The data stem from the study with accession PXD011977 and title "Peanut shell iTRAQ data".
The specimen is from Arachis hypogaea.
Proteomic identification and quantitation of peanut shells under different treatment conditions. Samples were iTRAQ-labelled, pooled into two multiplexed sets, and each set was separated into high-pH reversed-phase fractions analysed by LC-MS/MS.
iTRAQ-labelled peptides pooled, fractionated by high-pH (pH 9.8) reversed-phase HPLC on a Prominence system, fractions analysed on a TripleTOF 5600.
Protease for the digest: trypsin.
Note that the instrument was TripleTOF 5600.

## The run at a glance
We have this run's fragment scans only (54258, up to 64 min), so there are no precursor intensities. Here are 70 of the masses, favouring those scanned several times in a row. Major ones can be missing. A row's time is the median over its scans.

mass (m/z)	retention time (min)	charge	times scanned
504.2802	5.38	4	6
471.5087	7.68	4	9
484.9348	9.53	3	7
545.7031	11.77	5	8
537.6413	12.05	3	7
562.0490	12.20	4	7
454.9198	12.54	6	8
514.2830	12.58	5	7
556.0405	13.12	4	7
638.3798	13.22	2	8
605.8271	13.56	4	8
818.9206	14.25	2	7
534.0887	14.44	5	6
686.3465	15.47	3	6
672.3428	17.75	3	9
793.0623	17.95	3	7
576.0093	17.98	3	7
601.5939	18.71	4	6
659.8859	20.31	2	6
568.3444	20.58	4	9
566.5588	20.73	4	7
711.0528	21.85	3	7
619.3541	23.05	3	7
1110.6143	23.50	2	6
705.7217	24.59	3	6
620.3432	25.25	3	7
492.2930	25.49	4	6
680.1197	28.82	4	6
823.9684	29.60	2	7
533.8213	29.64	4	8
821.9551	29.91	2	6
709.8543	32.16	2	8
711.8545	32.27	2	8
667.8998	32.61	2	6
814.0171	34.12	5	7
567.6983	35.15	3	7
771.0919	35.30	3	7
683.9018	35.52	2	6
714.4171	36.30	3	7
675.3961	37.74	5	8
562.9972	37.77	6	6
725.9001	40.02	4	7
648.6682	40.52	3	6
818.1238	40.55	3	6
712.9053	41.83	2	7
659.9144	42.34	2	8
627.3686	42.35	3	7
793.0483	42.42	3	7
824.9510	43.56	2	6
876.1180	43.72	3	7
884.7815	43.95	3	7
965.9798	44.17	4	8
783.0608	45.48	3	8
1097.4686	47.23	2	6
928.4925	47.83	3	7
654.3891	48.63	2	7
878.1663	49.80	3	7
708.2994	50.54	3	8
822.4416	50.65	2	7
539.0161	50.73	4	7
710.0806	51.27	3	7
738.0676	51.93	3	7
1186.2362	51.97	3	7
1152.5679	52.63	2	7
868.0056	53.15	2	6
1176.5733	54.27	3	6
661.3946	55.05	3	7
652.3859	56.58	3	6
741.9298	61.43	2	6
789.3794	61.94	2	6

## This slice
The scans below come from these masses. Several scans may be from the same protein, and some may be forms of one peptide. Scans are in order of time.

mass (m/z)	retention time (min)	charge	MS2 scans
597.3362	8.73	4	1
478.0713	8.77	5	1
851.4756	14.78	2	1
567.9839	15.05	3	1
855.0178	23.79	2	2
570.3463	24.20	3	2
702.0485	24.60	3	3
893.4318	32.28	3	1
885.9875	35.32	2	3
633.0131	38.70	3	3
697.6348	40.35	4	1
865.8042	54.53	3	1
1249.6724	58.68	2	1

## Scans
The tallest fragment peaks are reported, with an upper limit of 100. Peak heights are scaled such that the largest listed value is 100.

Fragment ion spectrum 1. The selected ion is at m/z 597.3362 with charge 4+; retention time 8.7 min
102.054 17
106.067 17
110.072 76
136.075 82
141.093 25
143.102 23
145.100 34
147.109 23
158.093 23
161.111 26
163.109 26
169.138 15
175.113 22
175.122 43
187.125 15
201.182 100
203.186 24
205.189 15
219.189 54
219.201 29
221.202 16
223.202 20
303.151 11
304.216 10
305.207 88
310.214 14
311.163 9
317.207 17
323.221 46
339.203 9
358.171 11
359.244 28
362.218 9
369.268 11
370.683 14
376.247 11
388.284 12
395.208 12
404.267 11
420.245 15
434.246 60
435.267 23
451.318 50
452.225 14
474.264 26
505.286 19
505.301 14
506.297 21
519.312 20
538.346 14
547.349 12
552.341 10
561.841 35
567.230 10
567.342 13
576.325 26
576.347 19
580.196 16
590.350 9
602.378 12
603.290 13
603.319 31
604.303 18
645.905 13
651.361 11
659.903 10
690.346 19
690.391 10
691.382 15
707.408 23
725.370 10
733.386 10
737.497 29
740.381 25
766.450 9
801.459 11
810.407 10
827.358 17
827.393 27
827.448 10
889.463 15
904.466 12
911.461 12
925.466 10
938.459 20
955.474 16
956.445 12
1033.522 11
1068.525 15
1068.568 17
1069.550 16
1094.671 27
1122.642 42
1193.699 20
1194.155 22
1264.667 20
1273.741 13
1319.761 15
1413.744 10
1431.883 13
Candidate sequences:
  [iTRAQ8plex]-EAANK[iTRAQ8plex]PVLQSHEDLAR	almost certain
Peak annotations: 102.05 is imm E | 110.07 is imm H | 158.09 is y1-NH3+ | 175.12 is y1+ | 310.21 is int(PVL) | 359.24 is y3+ | 370.68 is y6++ | 474.26 is y4+ | 505.29 is b2+ | 561.84 is b5++ | 576.33 is b3+ | 603.32 is y5+ | 659.90 is b7++ | 740.38 is y6+ | 827.39 is y7+ | 955.47 is y8+ | 1068.53 is y9+ | 1264.67 is y11+ | 1431.88 is b8+

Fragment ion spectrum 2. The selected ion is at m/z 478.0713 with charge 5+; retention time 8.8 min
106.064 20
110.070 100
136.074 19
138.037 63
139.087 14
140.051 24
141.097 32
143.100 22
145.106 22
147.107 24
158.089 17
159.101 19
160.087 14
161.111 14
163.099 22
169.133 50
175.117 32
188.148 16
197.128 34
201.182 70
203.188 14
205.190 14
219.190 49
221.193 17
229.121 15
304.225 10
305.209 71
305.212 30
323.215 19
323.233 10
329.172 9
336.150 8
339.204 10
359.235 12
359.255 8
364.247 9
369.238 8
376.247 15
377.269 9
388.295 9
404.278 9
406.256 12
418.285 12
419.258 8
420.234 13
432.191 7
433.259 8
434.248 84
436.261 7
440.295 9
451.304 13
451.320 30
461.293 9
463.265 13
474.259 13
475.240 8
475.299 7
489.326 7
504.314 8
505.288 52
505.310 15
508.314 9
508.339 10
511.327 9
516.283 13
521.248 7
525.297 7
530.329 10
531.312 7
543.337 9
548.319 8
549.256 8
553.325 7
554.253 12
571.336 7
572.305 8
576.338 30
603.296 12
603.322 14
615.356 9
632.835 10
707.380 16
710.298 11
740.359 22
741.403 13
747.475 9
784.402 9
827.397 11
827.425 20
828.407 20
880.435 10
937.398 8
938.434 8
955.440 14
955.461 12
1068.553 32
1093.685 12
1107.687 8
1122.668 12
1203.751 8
The same neutral mass as scan 1, in a different charge state and at about the same time. Recurring here: scan 1's b2+, b3+, y1+, y3+, y4+, y5+, y7+ and y8+.
Candidate sequences:
  [iTRAQ8plex]-EAANK[iTRAQ8plex]PVLQSHEDLAR	almost certain
Peak annotations: 110.07 is imm H | 175.12 is y1+ | 229.12 is y4-NH3++ | 305.21 is whole tag | 359.24 is y3+ | 406.26 is a1+ | 434.25 is b1+ | 474.26 is y4+ | 505.29 is b2+ | 525.30 is int(PVLQS) | 553.33 is b5-NH3++ | 576.34 is b3+ | 603.32 is y5+ | 632.84 is y11++ | 740.36 is y6+ | 827.40 is y7+ | 938.43 is y8-NH3+ | 955.46 is y8+ | 1068.55 is y9+ | 1122.67 is b5+

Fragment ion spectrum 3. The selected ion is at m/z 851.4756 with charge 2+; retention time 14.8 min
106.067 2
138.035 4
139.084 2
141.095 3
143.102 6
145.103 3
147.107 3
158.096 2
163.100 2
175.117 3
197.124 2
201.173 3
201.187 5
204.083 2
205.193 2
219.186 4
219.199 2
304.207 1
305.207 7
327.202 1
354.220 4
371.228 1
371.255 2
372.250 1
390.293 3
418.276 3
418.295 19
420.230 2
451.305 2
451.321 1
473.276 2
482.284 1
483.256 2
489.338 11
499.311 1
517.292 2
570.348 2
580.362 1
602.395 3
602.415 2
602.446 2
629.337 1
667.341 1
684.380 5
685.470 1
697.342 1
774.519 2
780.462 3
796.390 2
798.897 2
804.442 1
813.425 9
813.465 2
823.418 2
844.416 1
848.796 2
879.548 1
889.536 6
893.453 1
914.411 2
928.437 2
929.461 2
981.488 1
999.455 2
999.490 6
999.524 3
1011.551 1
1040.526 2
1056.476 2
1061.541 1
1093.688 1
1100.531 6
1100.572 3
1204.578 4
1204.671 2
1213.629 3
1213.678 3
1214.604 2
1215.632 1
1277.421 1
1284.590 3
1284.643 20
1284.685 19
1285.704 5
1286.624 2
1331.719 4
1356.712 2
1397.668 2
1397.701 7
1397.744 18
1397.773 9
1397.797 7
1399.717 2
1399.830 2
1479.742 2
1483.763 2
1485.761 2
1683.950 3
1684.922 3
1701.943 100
Candidate sequences:
  [iTRAQ8plex]-IALTADENAQPVR	almost certain
Peak annotations: 175.12 is y1+ | 354.22 is y3-NH3+ | 418.30 is b1+ | 489.34 is b2+ | 602.42 is b3+ | 667.34 is y6-NH3+ | 684.38 is y6+ | 796.39 is y7-NH3+ | 813.43 is y7+ | 889.54 is b6+ | 928.44 is y8+ | 981.49 is y9-H2O+ | 999.49 is y9+ | 1100.53 is y10+ | 1213.63 is y11+ | 1284.64 is y12+ | 1331.72 is b10+ | 1701.94 is precursor+

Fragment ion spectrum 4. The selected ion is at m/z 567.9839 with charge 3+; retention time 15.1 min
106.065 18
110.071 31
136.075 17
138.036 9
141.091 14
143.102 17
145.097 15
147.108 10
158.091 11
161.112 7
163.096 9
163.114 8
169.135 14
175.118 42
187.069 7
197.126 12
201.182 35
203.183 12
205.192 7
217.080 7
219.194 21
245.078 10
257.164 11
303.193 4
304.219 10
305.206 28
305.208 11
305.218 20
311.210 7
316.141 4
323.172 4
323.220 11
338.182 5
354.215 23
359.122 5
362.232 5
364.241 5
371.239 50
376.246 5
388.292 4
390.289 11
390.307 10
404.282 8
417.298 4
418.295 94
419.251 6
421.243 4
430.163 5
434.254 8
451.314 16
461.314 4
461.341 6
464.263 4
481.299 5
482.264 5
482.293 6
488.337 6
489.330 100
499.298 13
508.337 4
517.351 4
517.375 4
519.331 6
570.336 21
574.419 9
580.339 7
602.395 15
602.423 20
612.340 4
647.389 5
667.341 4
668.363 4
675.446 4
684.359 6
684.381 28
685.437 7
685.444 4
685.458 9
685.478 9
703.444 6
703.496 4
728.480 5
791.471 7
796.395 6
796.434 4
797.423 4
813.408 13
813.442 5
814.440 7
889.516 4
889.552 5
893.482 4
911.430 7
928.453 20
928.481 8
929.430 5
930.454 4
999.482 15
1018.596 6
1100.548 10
The same neutral mass as scan 3, at another charge and at about the same time. Shared peaks include that scan's b3+, b6+, y1+, y6+, y7+, y8+, y9+ and y10+.
Candidate sequences:
  [iTRAQ8plex]-IALTADENAQPVR	almost certain
Peak annotations: 158.09 is y1-NH3+ | 175.12 is y1+ | 187.07 is int(AD) | 217.08 is int(DE-CO) | 245.08 is int(DE) | 257.16 is y2-NH3+ | 354.22 is y3-NH3+ | 359.12 is int(DEN) | 371.24 is y3+ | 390.31 is a1+ | 418.30 is b1+ | 461.34 is a2+ | 482.26 is y4-NH3+ | 489.33 is b2+ | 499.30 is y4+ | 570.34 is y5+ | 574.42 is a3+ | 602.42 is b3+ | 667.34 is y6-NH3+ | 684.38 is y6+ | 685.46 is b4-H2O+ | 796.40 is y7-NH3+ | 813.41 is y7+ | 889.52 is b6+ | 911.43 is y8-NH3+ | 928.45 is y8+ | 999.48 is y9+ | 1100.55 is y10+

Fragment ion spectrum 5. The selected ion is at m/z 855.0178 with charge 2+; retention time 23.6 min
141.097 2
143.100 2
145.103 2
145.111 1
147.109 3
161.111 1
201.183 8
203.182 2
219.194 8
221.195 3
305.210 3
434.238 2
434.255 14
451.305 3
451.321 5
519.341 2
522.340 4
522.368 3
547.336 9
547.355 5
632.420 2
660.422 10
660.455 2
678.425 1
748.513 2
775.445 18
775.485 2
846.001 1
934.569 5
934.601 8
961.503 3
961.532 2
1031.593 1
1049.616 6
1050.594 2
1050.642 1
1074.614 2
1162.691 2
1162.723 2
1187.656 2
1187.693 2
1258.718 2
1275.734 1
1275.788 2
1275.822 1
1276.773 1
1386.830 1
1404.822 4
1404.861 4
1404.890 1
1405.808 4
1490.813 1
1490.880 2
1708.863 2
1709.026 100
Candidate sequences:
  [iTRAQ8plex]-ELLN[Deamidated]GELIAK[iTRAQ8plex]	almost certain
Peak annotations: 305.21 is whole tag | 434.26 is b1+ | 451.32 is y1+ | 519.34 is a2+ | 547.34 is b2+ | 632.42 is a3+ | 660.42 is b3+ | 748.51 is y4+ | 775.45 is b4+ | 846.00 is precursor-H2O++ | 934.60 is y6+ | 961.50 is b6+ | 1031.59 is y7-H2O+ | 1049.62 is y7+ | 1074.61 is b7+ | 1162.69 is y8+ | 1187.69 is b8+ | 1258.72 is b9+ | 1275.79 is y9+ | 1709.03 is precursor+

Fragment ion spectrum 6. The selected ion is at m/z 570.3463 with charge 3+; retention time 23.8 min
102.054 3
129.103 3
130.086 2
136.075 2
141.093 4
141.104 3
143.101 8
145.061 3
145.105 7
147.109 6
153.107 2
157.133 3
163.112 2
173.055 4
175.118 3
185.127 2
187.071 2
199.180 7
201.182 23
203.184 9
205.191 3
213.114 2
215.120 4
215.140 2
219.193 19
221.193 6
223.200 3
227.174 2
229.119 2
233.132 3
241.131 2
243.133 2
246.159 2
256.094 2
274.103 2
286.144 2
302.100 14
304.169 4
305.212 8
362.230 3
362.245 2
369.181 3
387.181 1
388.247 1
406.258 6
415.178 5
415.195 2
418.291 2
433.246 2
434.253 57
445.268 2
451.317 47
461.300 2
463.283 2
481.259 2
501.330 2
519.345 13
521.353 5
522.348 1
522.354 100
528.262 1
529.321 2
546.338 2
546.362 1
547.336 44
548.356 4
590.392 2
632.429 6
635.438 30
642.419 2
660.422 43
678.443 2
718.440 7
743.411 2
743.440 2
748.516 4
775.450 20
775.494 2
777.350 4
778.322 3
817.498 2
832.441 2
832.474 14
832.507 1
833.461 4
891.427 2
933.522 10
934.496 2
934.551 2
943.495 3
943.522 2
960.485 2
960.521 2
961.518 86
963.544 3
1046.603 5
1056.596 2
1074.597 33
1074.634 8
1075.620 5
Same neutral mass as scan 5, at another charge and at about the same time. The peaks in common include scan 5's b1+, b2+, b3+, b4+, b6+, b7+, y1+ and y4+.
Candidate sequences:
  [iTRAQ8plex]-ELLN[Deamidated]GELIAK[iTRAQ8plex]	almost certain
Peak annotations: 102.05 is imm E | 145.06 is int(N[Deamidated]G-CO) | 157.13 is int(IA-CO) | 173.06 is int(N[Deamidated]G) | 185.13 is int(IA) | 187.07 is int(GE) | 199.18 is int(LL-CO) | 215.14 is int(EL-CO) | 227.17 is int(LL) | 229.12 is int(LN[Deamidated]) | 243.13 is int(EL) | 302.10 is int(N[Deamidated]GE) | 305.21 is whole tag | 406.26 is a1+ | 415.18 is int(LN[Deamidated]GE) | 434.25 is b1+ | 451.32 is y1+ | 519.35 is a2+ | 522.35 is y2+ | 547.34 is b2+ | 632.43 is a3+ | 635.44 is y3+ | 660.42 is b3+ | 748.52 is y4+ | 775.45 is b4+ | 832.47 is b5+ | 933.52 is a6+ | 943.50 is b6-H2O+ | 961.52 is b6+ | 1046.60 is a7+ | 1056.60 is b7-H2O+ | 1074.60 is b7+

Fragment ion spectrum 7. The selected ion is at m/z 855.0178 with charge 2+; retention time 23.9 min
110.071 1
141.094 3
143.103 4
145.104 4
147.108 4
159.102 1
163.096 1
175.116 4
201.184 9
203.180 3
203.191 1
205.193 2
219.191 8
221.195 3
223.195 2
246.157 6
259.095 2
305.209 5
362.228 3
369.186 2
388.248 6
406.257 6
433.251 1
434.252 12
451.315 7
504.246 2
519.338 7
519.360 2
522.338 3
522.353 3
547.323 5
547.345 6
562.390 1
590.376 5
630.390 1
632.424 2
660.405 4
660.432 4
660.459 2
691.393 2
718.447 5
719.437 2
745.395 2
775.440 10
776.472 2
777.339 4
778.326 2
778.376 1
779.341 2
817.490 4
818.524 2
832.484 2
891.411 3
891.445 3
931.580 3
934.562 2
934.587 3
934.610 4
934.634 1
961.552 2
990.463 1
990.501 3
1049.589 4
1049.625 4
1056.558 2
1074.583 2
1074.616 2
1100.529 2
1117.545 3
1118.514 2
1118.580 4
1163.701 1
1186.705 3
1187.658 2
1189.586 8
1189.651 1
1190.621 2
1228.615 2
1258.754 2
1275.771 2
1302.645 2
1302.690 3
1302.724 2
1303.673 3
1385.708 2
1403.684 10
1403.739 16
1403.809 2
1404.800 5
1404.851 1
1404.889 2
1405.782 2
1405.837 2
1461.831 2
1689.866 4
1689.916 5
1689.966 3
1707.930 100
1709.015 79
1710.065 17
The same precursor as scan 5 and at about the same time. The peaks in common include that scan's b1+, b2+, b3+, b4+, y1+, y6+, y7+ and y9+.
Candidate sequences:
  [iTRAQ8plex]-ELLN[Deamidated]GELIAK[iTRAQ8plex]	more likely than not
Peak annotations: 305.21 is whole tag | 406.26 is a1+ | 434.25 is b1+ | 451.32 is y1+ | 519.34 is a2+ | 522.35 is y2+ | 547.35 is b2+ | 632.42 is a3+ | 660.43 is b3+ | 775.44 is b4+ | 832.48 is b5+ | 934.59 is y6+ | 1049.63 is y7+ | 1074.58 is b7+ | 1258.75 is y9-NH3+ | 1275.77 is y9+ | 1709.02 is precursor+

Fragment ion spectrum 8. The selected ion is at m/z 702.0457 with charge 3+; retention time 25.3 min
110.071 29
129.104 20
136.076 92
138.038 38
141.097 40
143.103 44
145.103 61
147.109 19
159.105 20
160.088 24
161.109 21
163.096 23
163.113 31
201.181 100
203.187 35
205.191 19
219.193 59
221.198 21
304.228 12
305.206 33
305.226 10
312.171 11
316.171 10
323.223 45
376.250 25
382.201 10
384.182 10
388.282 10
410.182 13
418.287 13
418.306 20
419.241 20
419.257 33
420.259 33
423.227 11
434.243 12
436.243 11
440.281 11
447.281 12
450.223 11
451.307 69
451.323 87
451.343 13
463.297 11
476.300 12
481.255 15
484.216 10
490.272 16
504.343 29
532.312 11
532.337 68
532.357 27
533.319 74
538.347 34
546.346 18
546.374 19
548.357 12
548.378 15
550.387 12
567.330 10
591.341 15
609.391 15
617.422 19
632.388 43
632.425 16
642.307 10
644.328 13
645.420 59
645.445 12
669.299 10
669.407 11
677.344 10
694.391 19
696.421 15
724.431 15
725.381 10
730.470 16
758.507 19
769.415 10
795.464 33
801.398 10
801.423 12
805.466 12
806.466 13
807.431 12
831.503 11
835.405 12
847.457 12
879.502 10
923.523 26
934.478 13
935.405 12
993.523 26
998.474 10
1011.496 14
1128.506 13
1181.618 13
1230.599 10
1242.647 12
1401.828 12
Candidate sequences:
  [iTRAQ8plex]-LDVYESAVGDSNVK[iTRAQ8plex]	highly likely
Peak annotations: 136.08 is imm Y | 451.32 is y1+ | 533.32 is b2+ | 550.39 is y2+ | 632.39 is b3+ | 795.46 is b4+ | 835.41 is y13-NH3++ | 923.52 is y6+ | 993.52 is b6-H2O+ | 1181.62 is b8+

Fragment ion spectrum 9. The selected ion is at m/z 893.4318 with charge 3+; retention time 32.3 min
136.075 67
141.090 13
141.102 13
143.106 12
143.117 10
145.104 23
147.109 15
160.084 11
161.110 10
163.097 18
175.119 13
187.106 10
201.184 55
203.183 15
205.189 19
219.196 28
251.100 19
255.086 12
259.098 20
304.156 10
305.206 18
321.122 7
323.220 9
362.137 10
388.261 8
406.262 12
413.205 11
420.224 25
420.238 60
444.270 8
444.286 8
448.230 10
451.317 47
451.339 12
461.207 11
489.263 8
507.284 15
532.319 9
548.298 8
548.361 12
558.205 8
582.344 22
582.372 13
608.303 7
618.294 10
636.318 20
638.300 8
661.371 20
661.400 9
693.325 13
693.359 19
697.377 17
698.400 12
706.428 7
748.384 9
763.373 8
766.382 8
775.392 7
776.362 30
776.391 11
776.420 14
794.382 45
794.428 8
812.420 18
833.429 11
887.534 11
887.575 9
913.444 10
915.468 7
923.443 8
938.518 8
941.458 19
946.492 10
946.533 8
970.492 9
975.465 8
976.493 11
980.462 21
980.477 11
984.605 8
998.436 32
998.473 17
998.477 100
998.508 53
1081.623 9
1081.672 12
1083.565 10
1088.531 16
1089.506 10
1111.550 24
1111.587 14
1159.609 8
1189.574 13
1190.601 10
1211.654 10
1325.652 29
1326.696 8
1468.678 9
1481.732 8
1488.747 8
Candidate sequences:
  [iTRAQ8plex]-DSEGTFGIVDYTNYDDMK[iTRAQ8plex]	almost certain
Peak annotations: 136.08 is imm Y | 420.24 is b1+ | 451.32 is y1+ | 489.26 is b2-H2O+ | 618.29 is b3-H2O+ | 636.32 is b3+ | 693.33 is b4+ | 697.38 is y3+ | 766.38 is a5+ | 776.36 is b5-H2O+ | 794.38 is b5+ | 812.42 is y4+ | 923.44 is b6-H2O+ | 941.46 is b6+ | 975.47 is y5+ | 980.46 is b7-H2O+ | 998.47 is b7+ | 1083.57 is a8+ | 1089.51 is y6+ | 1111.55 is b8+ | 1325.65 is b10+ | 1468.68 is y9+

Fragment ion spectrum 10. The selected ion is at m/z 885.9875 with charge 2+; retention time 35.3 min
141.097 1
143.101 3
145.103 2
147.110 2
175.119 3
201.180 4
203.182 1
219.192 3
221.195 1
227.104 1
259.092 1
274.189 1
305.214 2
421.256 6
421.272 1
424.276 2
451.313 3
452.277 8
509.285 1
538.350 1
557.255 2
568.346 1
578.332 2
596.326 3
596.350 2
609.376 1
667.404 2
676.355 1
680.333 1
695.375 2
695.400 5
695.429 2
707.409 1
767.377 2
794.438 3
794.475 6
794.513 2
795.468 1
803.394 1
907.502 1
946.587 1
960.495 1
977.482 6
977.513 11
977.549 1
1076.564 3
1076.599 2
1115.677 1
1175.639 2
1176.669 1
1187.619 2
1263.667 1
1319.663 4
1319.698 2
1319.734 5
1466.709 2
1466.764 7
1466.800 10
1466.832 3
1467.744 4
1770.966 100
Candidate sequences:
  [iTRAQ8plex]-FGSVVPISGSDFVR	almost certain
Peak annotations: 175.12 is y1+ | 274.19 is y2+ | 305.21 is whole tag | 421.26 is y3+ | 452.28 is b1+ | 557.26 is int(PISGSD) | 568.35 is a3+ | 578.33 is b3-H2O+ | 596.33 is b3+ | 667.40 is a4+ | 680.33 is y6+ | 695.40 is b4+ | 767.38 is y7+ | 794.48 is b5+ | 960.50 is y9-NH3+ | 977.51 is y9+ | 1076.56 is y10+ | 1175.64 is y11+ | 1319.70 is y13+ | 1770.97 is precursor+

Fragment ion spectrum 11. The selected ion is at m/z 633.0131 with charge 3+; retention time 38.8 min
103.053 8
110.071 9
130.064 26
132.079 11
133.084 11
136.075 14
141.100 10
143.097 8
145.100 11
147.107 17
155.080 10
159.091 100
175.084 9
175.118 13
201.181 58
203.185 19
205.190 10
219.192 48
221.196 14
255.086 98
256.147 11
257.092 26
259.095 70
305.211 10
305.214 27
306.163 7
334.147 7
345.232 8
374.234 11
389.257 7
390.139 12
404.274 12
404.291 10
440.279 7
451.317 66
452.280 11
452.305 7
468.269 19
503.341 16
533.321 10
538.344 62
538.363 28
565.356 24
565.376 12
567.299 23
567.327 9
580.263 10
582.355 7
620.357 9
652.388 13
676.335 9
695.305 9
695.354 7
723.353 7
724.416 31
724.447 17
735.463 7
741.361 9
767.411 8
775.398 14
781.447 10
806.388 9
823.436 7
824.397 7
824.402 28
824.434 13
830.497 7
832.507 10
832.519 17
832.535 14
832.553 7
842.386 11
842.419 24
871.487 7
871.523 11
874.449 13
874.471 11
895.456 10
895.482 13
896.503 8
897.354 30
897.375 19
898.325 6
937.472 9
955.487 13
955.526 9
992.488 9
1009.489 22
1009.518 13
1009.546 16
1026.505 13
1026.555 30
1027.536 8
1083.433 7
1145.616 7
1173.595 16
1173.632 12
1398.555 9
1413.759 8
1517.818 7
Candidate sequences:
  [iTRAQ8plex]-FDSSTLAFWSK[iTRAQ8plex]	almost certain
Peak annotations: 159.09 is imm W | 305.21 is whole tag | 451.32 is y1+ | 452.28 is b1+ | 538.34 is y2+ | 567.30 is b2+ | 723.35 is b4-H2O+ | 724.42 is y3+ | 741.36 is b4+ | 824.40 is b5-H2O+ | 842.42 is b5+ | 871.49 is y4+ | 937.47 is b6-H2O+ | 955.49 is b6+ | 1026.56 is b7+ | 1173.60 is b8+

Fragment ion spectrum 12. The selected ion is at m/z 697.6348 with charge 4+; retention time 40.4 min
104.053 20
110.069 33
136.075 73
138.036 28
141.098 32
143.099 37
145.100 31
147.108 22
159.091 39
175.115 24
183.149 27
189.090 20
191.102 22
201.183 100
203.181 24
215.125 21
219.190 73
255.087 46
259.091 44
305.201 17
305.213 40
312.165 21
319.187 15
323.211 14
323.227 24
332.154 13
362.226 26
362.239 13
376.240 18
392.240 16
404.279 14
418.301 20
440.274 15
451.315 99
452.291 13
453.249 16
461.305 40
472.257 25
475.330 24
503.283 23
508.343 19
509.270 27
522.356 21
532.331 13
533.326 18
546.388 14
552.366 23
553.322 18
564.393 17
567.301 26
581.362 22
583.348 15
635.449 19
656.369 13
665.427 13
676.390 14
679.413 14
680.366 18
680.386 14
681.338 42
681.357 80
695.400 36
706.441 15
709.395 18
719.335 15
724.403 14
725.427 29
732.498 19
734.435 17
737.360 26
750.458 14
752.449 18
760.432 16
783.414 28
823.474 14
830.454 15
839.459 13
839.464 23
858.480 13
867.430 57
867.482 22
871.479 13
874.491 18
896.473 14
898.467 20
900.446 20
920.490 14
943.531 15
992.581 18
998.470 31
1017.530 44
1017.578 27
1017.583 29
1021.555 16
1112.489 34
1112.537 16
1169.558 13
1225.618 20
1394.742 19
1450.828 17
Candidate sequences:
  [iTRAQ8plex]-GFGDWMNLIK[iTRAQ8plex]PPNEEK[iTRAQ8plex]	highly likely
Peak annotations: 104.05 is imm M | 159.09 is imm W | 305.21 is whole tag | 362.24 is b1+ | 451.32 is y1+ | 509.27 is y6++ | 681.36 is b4+ | 709.40 is y3+ | 725.43 is y7++ | 867.43 is b5+ | 920.49 is y5+ | 998.47 is b6+ | 1225.62 is b8+

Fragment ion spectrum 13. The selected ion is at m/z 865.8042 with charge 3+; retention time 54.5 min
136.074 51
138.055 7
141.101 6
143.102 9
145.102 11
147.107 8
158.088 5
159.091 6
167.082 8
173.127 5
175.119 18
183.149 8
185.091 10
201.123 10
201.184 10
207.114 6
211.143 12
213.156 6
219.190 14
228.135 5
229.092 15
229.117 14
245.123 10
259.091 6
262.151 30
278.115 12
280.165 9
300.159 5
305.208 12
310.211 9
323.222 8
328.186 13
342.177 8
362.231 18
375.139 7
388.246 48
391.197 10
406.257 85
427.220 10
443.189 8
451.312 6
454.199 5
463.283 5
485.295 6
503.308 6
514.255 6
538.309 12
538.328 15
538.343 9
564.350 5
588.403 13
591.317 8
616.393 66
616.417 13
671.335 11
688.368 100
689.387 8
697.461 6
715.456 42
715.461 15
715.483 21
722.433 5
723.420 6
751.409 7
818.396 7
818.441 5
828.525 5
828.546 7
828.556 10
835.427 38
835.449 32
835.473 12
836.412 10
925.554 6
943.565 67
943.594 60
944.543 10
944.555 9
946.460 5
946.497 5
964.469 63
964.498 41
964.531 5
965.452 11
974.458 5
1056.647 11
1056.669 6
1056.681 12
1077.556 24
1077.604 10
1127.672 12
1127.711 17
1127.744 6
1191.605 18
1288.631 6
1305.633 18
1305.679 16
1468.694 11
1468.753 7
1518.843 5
Candidate sequences:
  [iTRAQ8plex]-TPIVLDLAYNNIEFPSLESR	almost certain
Peak annotations: 136.07 is imm Y | 167.08 is int(PS-H2O) | 173.13 is int(SL-CO) | 175.12 is y1+ | 183.15 is int(PI-CO) | 185.09 is int(PS) | 201.12 is int(SL) | 211.14 is int(PI) | 228.14 is int(NI) | 229.09 is int(NN) | 229.12 is int(LD) | 245.12 is y2-NH3+ | 262.15 is y2+ | 278.12 is int(YN) | 310.21 is int(PIV) | 328.19 is int(VLD) | 342.18 is int(NNI) | 391.20 is y3+ | 406.26 is b1+ | 427.22 is int(PSLE) | 485.30 is b2-H2O+ | 503.31 is b2+ | 588.40 is a3+ | 591.32 is y5+ | 616.39 is b3+ | 671.34 is y6-NH3+ | 688.37 is y6+ | 697.46 is b4-H2O+ | 715.46 is b4+ | 818.40 is y7-NH3+ | 828.55 is b5+ | 835.43 is y7+ | 925.55 is b6-H2O+ | 943.57 is b6+ | 946.46 is y8-H2O+ | 964.47 is y8+ | 1056.67 is b7+ | 1077.56 is y9+ | 1127.71 is b8+ | 1191.61 is y10+ | 1288.63 is y11-NH3+ | 1305.63 is y11+ | 1468.69 is y12+ | 1518.84 is b11+

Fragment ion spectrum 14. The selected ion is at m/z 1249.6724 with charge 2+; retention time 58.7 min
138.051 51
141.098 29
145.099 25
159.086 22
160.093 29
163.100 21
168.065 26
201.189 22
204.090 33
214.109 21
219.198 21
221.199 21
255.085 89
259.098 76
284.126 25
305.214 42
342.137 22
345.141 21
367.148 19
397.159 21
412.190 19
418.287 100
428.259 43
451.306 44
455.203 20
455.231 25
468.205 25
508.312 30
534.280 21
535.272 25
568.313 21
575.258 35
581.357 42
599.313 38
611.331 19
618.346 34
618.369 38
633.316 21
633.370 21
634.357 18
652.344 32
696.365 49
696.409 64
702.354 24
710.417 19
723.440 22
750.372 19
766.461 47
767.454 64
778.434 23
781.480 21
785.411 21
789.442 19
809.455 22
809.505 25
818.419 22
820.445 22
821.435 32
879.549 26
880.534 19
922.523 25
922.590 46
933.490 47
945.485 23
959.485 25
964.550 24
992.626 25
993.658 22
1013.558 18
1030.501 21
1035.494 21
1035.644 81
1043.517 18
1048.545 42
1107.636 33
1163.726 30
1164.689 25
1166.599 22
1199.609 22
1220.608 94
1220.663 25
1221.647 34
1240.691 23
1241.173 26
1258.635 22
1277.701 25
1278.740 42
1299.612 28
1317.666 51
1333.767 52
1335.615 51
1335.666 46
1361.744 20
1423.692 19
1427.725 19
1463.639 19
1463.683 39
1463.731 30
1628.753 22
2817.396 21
Candidate sequences:
  [iTRAQ8plex]-LYDLLLQN[Deamidated]TADLSDLVSSGR	about even
  [iTRAQ8plex]-LYDLLLQ[Deamidated]NTADLSDLVSSGR	less likely
Localization is not certain.
Peak annotations (first sequence): 418.29 is b1+ | 581.36 is b2+ | 618.35 is y6+ | 809.46 is b4+ | 933.49 is y9+ | 959.49 is y18++ | 1030.50 is y10-H2O+ | 1035.64 is b6+ | 1048.55 is y10+ | 1220.61 is y12+ | 1241.17 is precursor-NH3++ | 1278.74 is b8+ | 1335.62 is y13+ | 1361.74 is b9-H2O+ | 1463.68 is y14+

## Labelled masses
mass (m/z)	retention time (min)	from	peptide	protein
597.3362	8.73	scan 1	[iTRAQ8plex]-EAANK[iTRAQ8plex]PVLQSHEDLAR	FYVE-type domain-containing protein (A0A445CJR8)
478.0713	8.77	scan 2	[iTRAQ8plex]-EAANK[iTRAQ8plex]PVLQSHEDLAR	FYVE-type domain-containing protein (A0A445CJR8)
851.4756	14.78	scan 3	[iTRAQ8plex]-IALTADENAQPVR	FYVE-type domain-containing protein (A0A445CJR8)
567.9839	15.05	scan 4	[iTRAQ8plex]-IALTADENAQPVR	FYVE-type domain-containing protein (A0A445CJR8)
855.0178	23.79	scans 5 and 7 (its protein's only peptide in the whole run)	[iTRAQ8plex]-ELLN[Deamidated]GELIAK[iTRAQ8plex]	Photosystem I reaction center subunit III (A0A445DIV4) (rests on one peptide)
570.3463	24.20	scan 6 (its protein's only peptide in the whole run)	[iTRAQ8plex]-ELLN[Deamidated]GELIAK[iTRAQ8plex]	Photosystem I reaction center subunit III (A0A445DIV4) (rests on one peptide)
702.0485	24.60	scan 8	[iTRAQ8plex]-LDVYESAVGDSNVK[iTRAQ8plex]	Signal recognition particle subunit SRP68 (A0A444XXH6)
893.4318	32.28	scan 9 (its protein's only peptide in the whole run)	[iTRAQ8plex]-DSEGTFGIVDYTNYDDMK[iTRAQ8plex]	RRM domain-containing protein (A0A444X486) (rests on one peptide)
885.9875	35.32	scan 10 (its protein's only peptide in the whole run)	[iTRAQ8plex]-FGSVVPISGSDFVR	Phosducin domain-containing protein (A0A6B9VAV7) (rests on one peptide)
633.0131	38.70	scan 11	[iTRAQ8plex]-FDSSTLAFWSK[iTRAQ8plex]	FYVE-type domain-containing protein (A0A445CJR8)
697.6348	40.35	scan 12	[iTRAQ8plex]-GFGDWMNLIK[iTRAQ8plex]PPNEEK[iTRAQ8plex]	FYVE-type domain-containing protein (A0A445CJR8)
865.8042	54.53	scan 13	[iTRAQ8plex]-TPIVLDLAYNNIEFPSLESR	Signal recognition particle subunit SRP68 (A0A444XXH6)
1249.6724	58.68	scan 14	[iTRAQ8plex]-LYDLLLQN[Deamidated]TADLSDLVSSGR (only a guess)	Signal recognition particle subunit SRP68 (A0A444XXH6), if the peptide is right

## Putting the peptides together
- Scans 1, 2, 3, 4, 11 and 12: 4 peptides of FYVE-type domain-containing protein (Ahy_A06g026209, A0A445CJR8). These scans cover residues 349-359, 417-432, 476-488 and 506-521 of its 583 residues.
- Scans 8 and 13: 2 peptides of Signal recognition particle subunit SRP68 (Ahy_B08g089044, A0A444XXH6). These scans cover residues 536-549 and 567-586 of its 600 residues. Scan 14 may belong here too.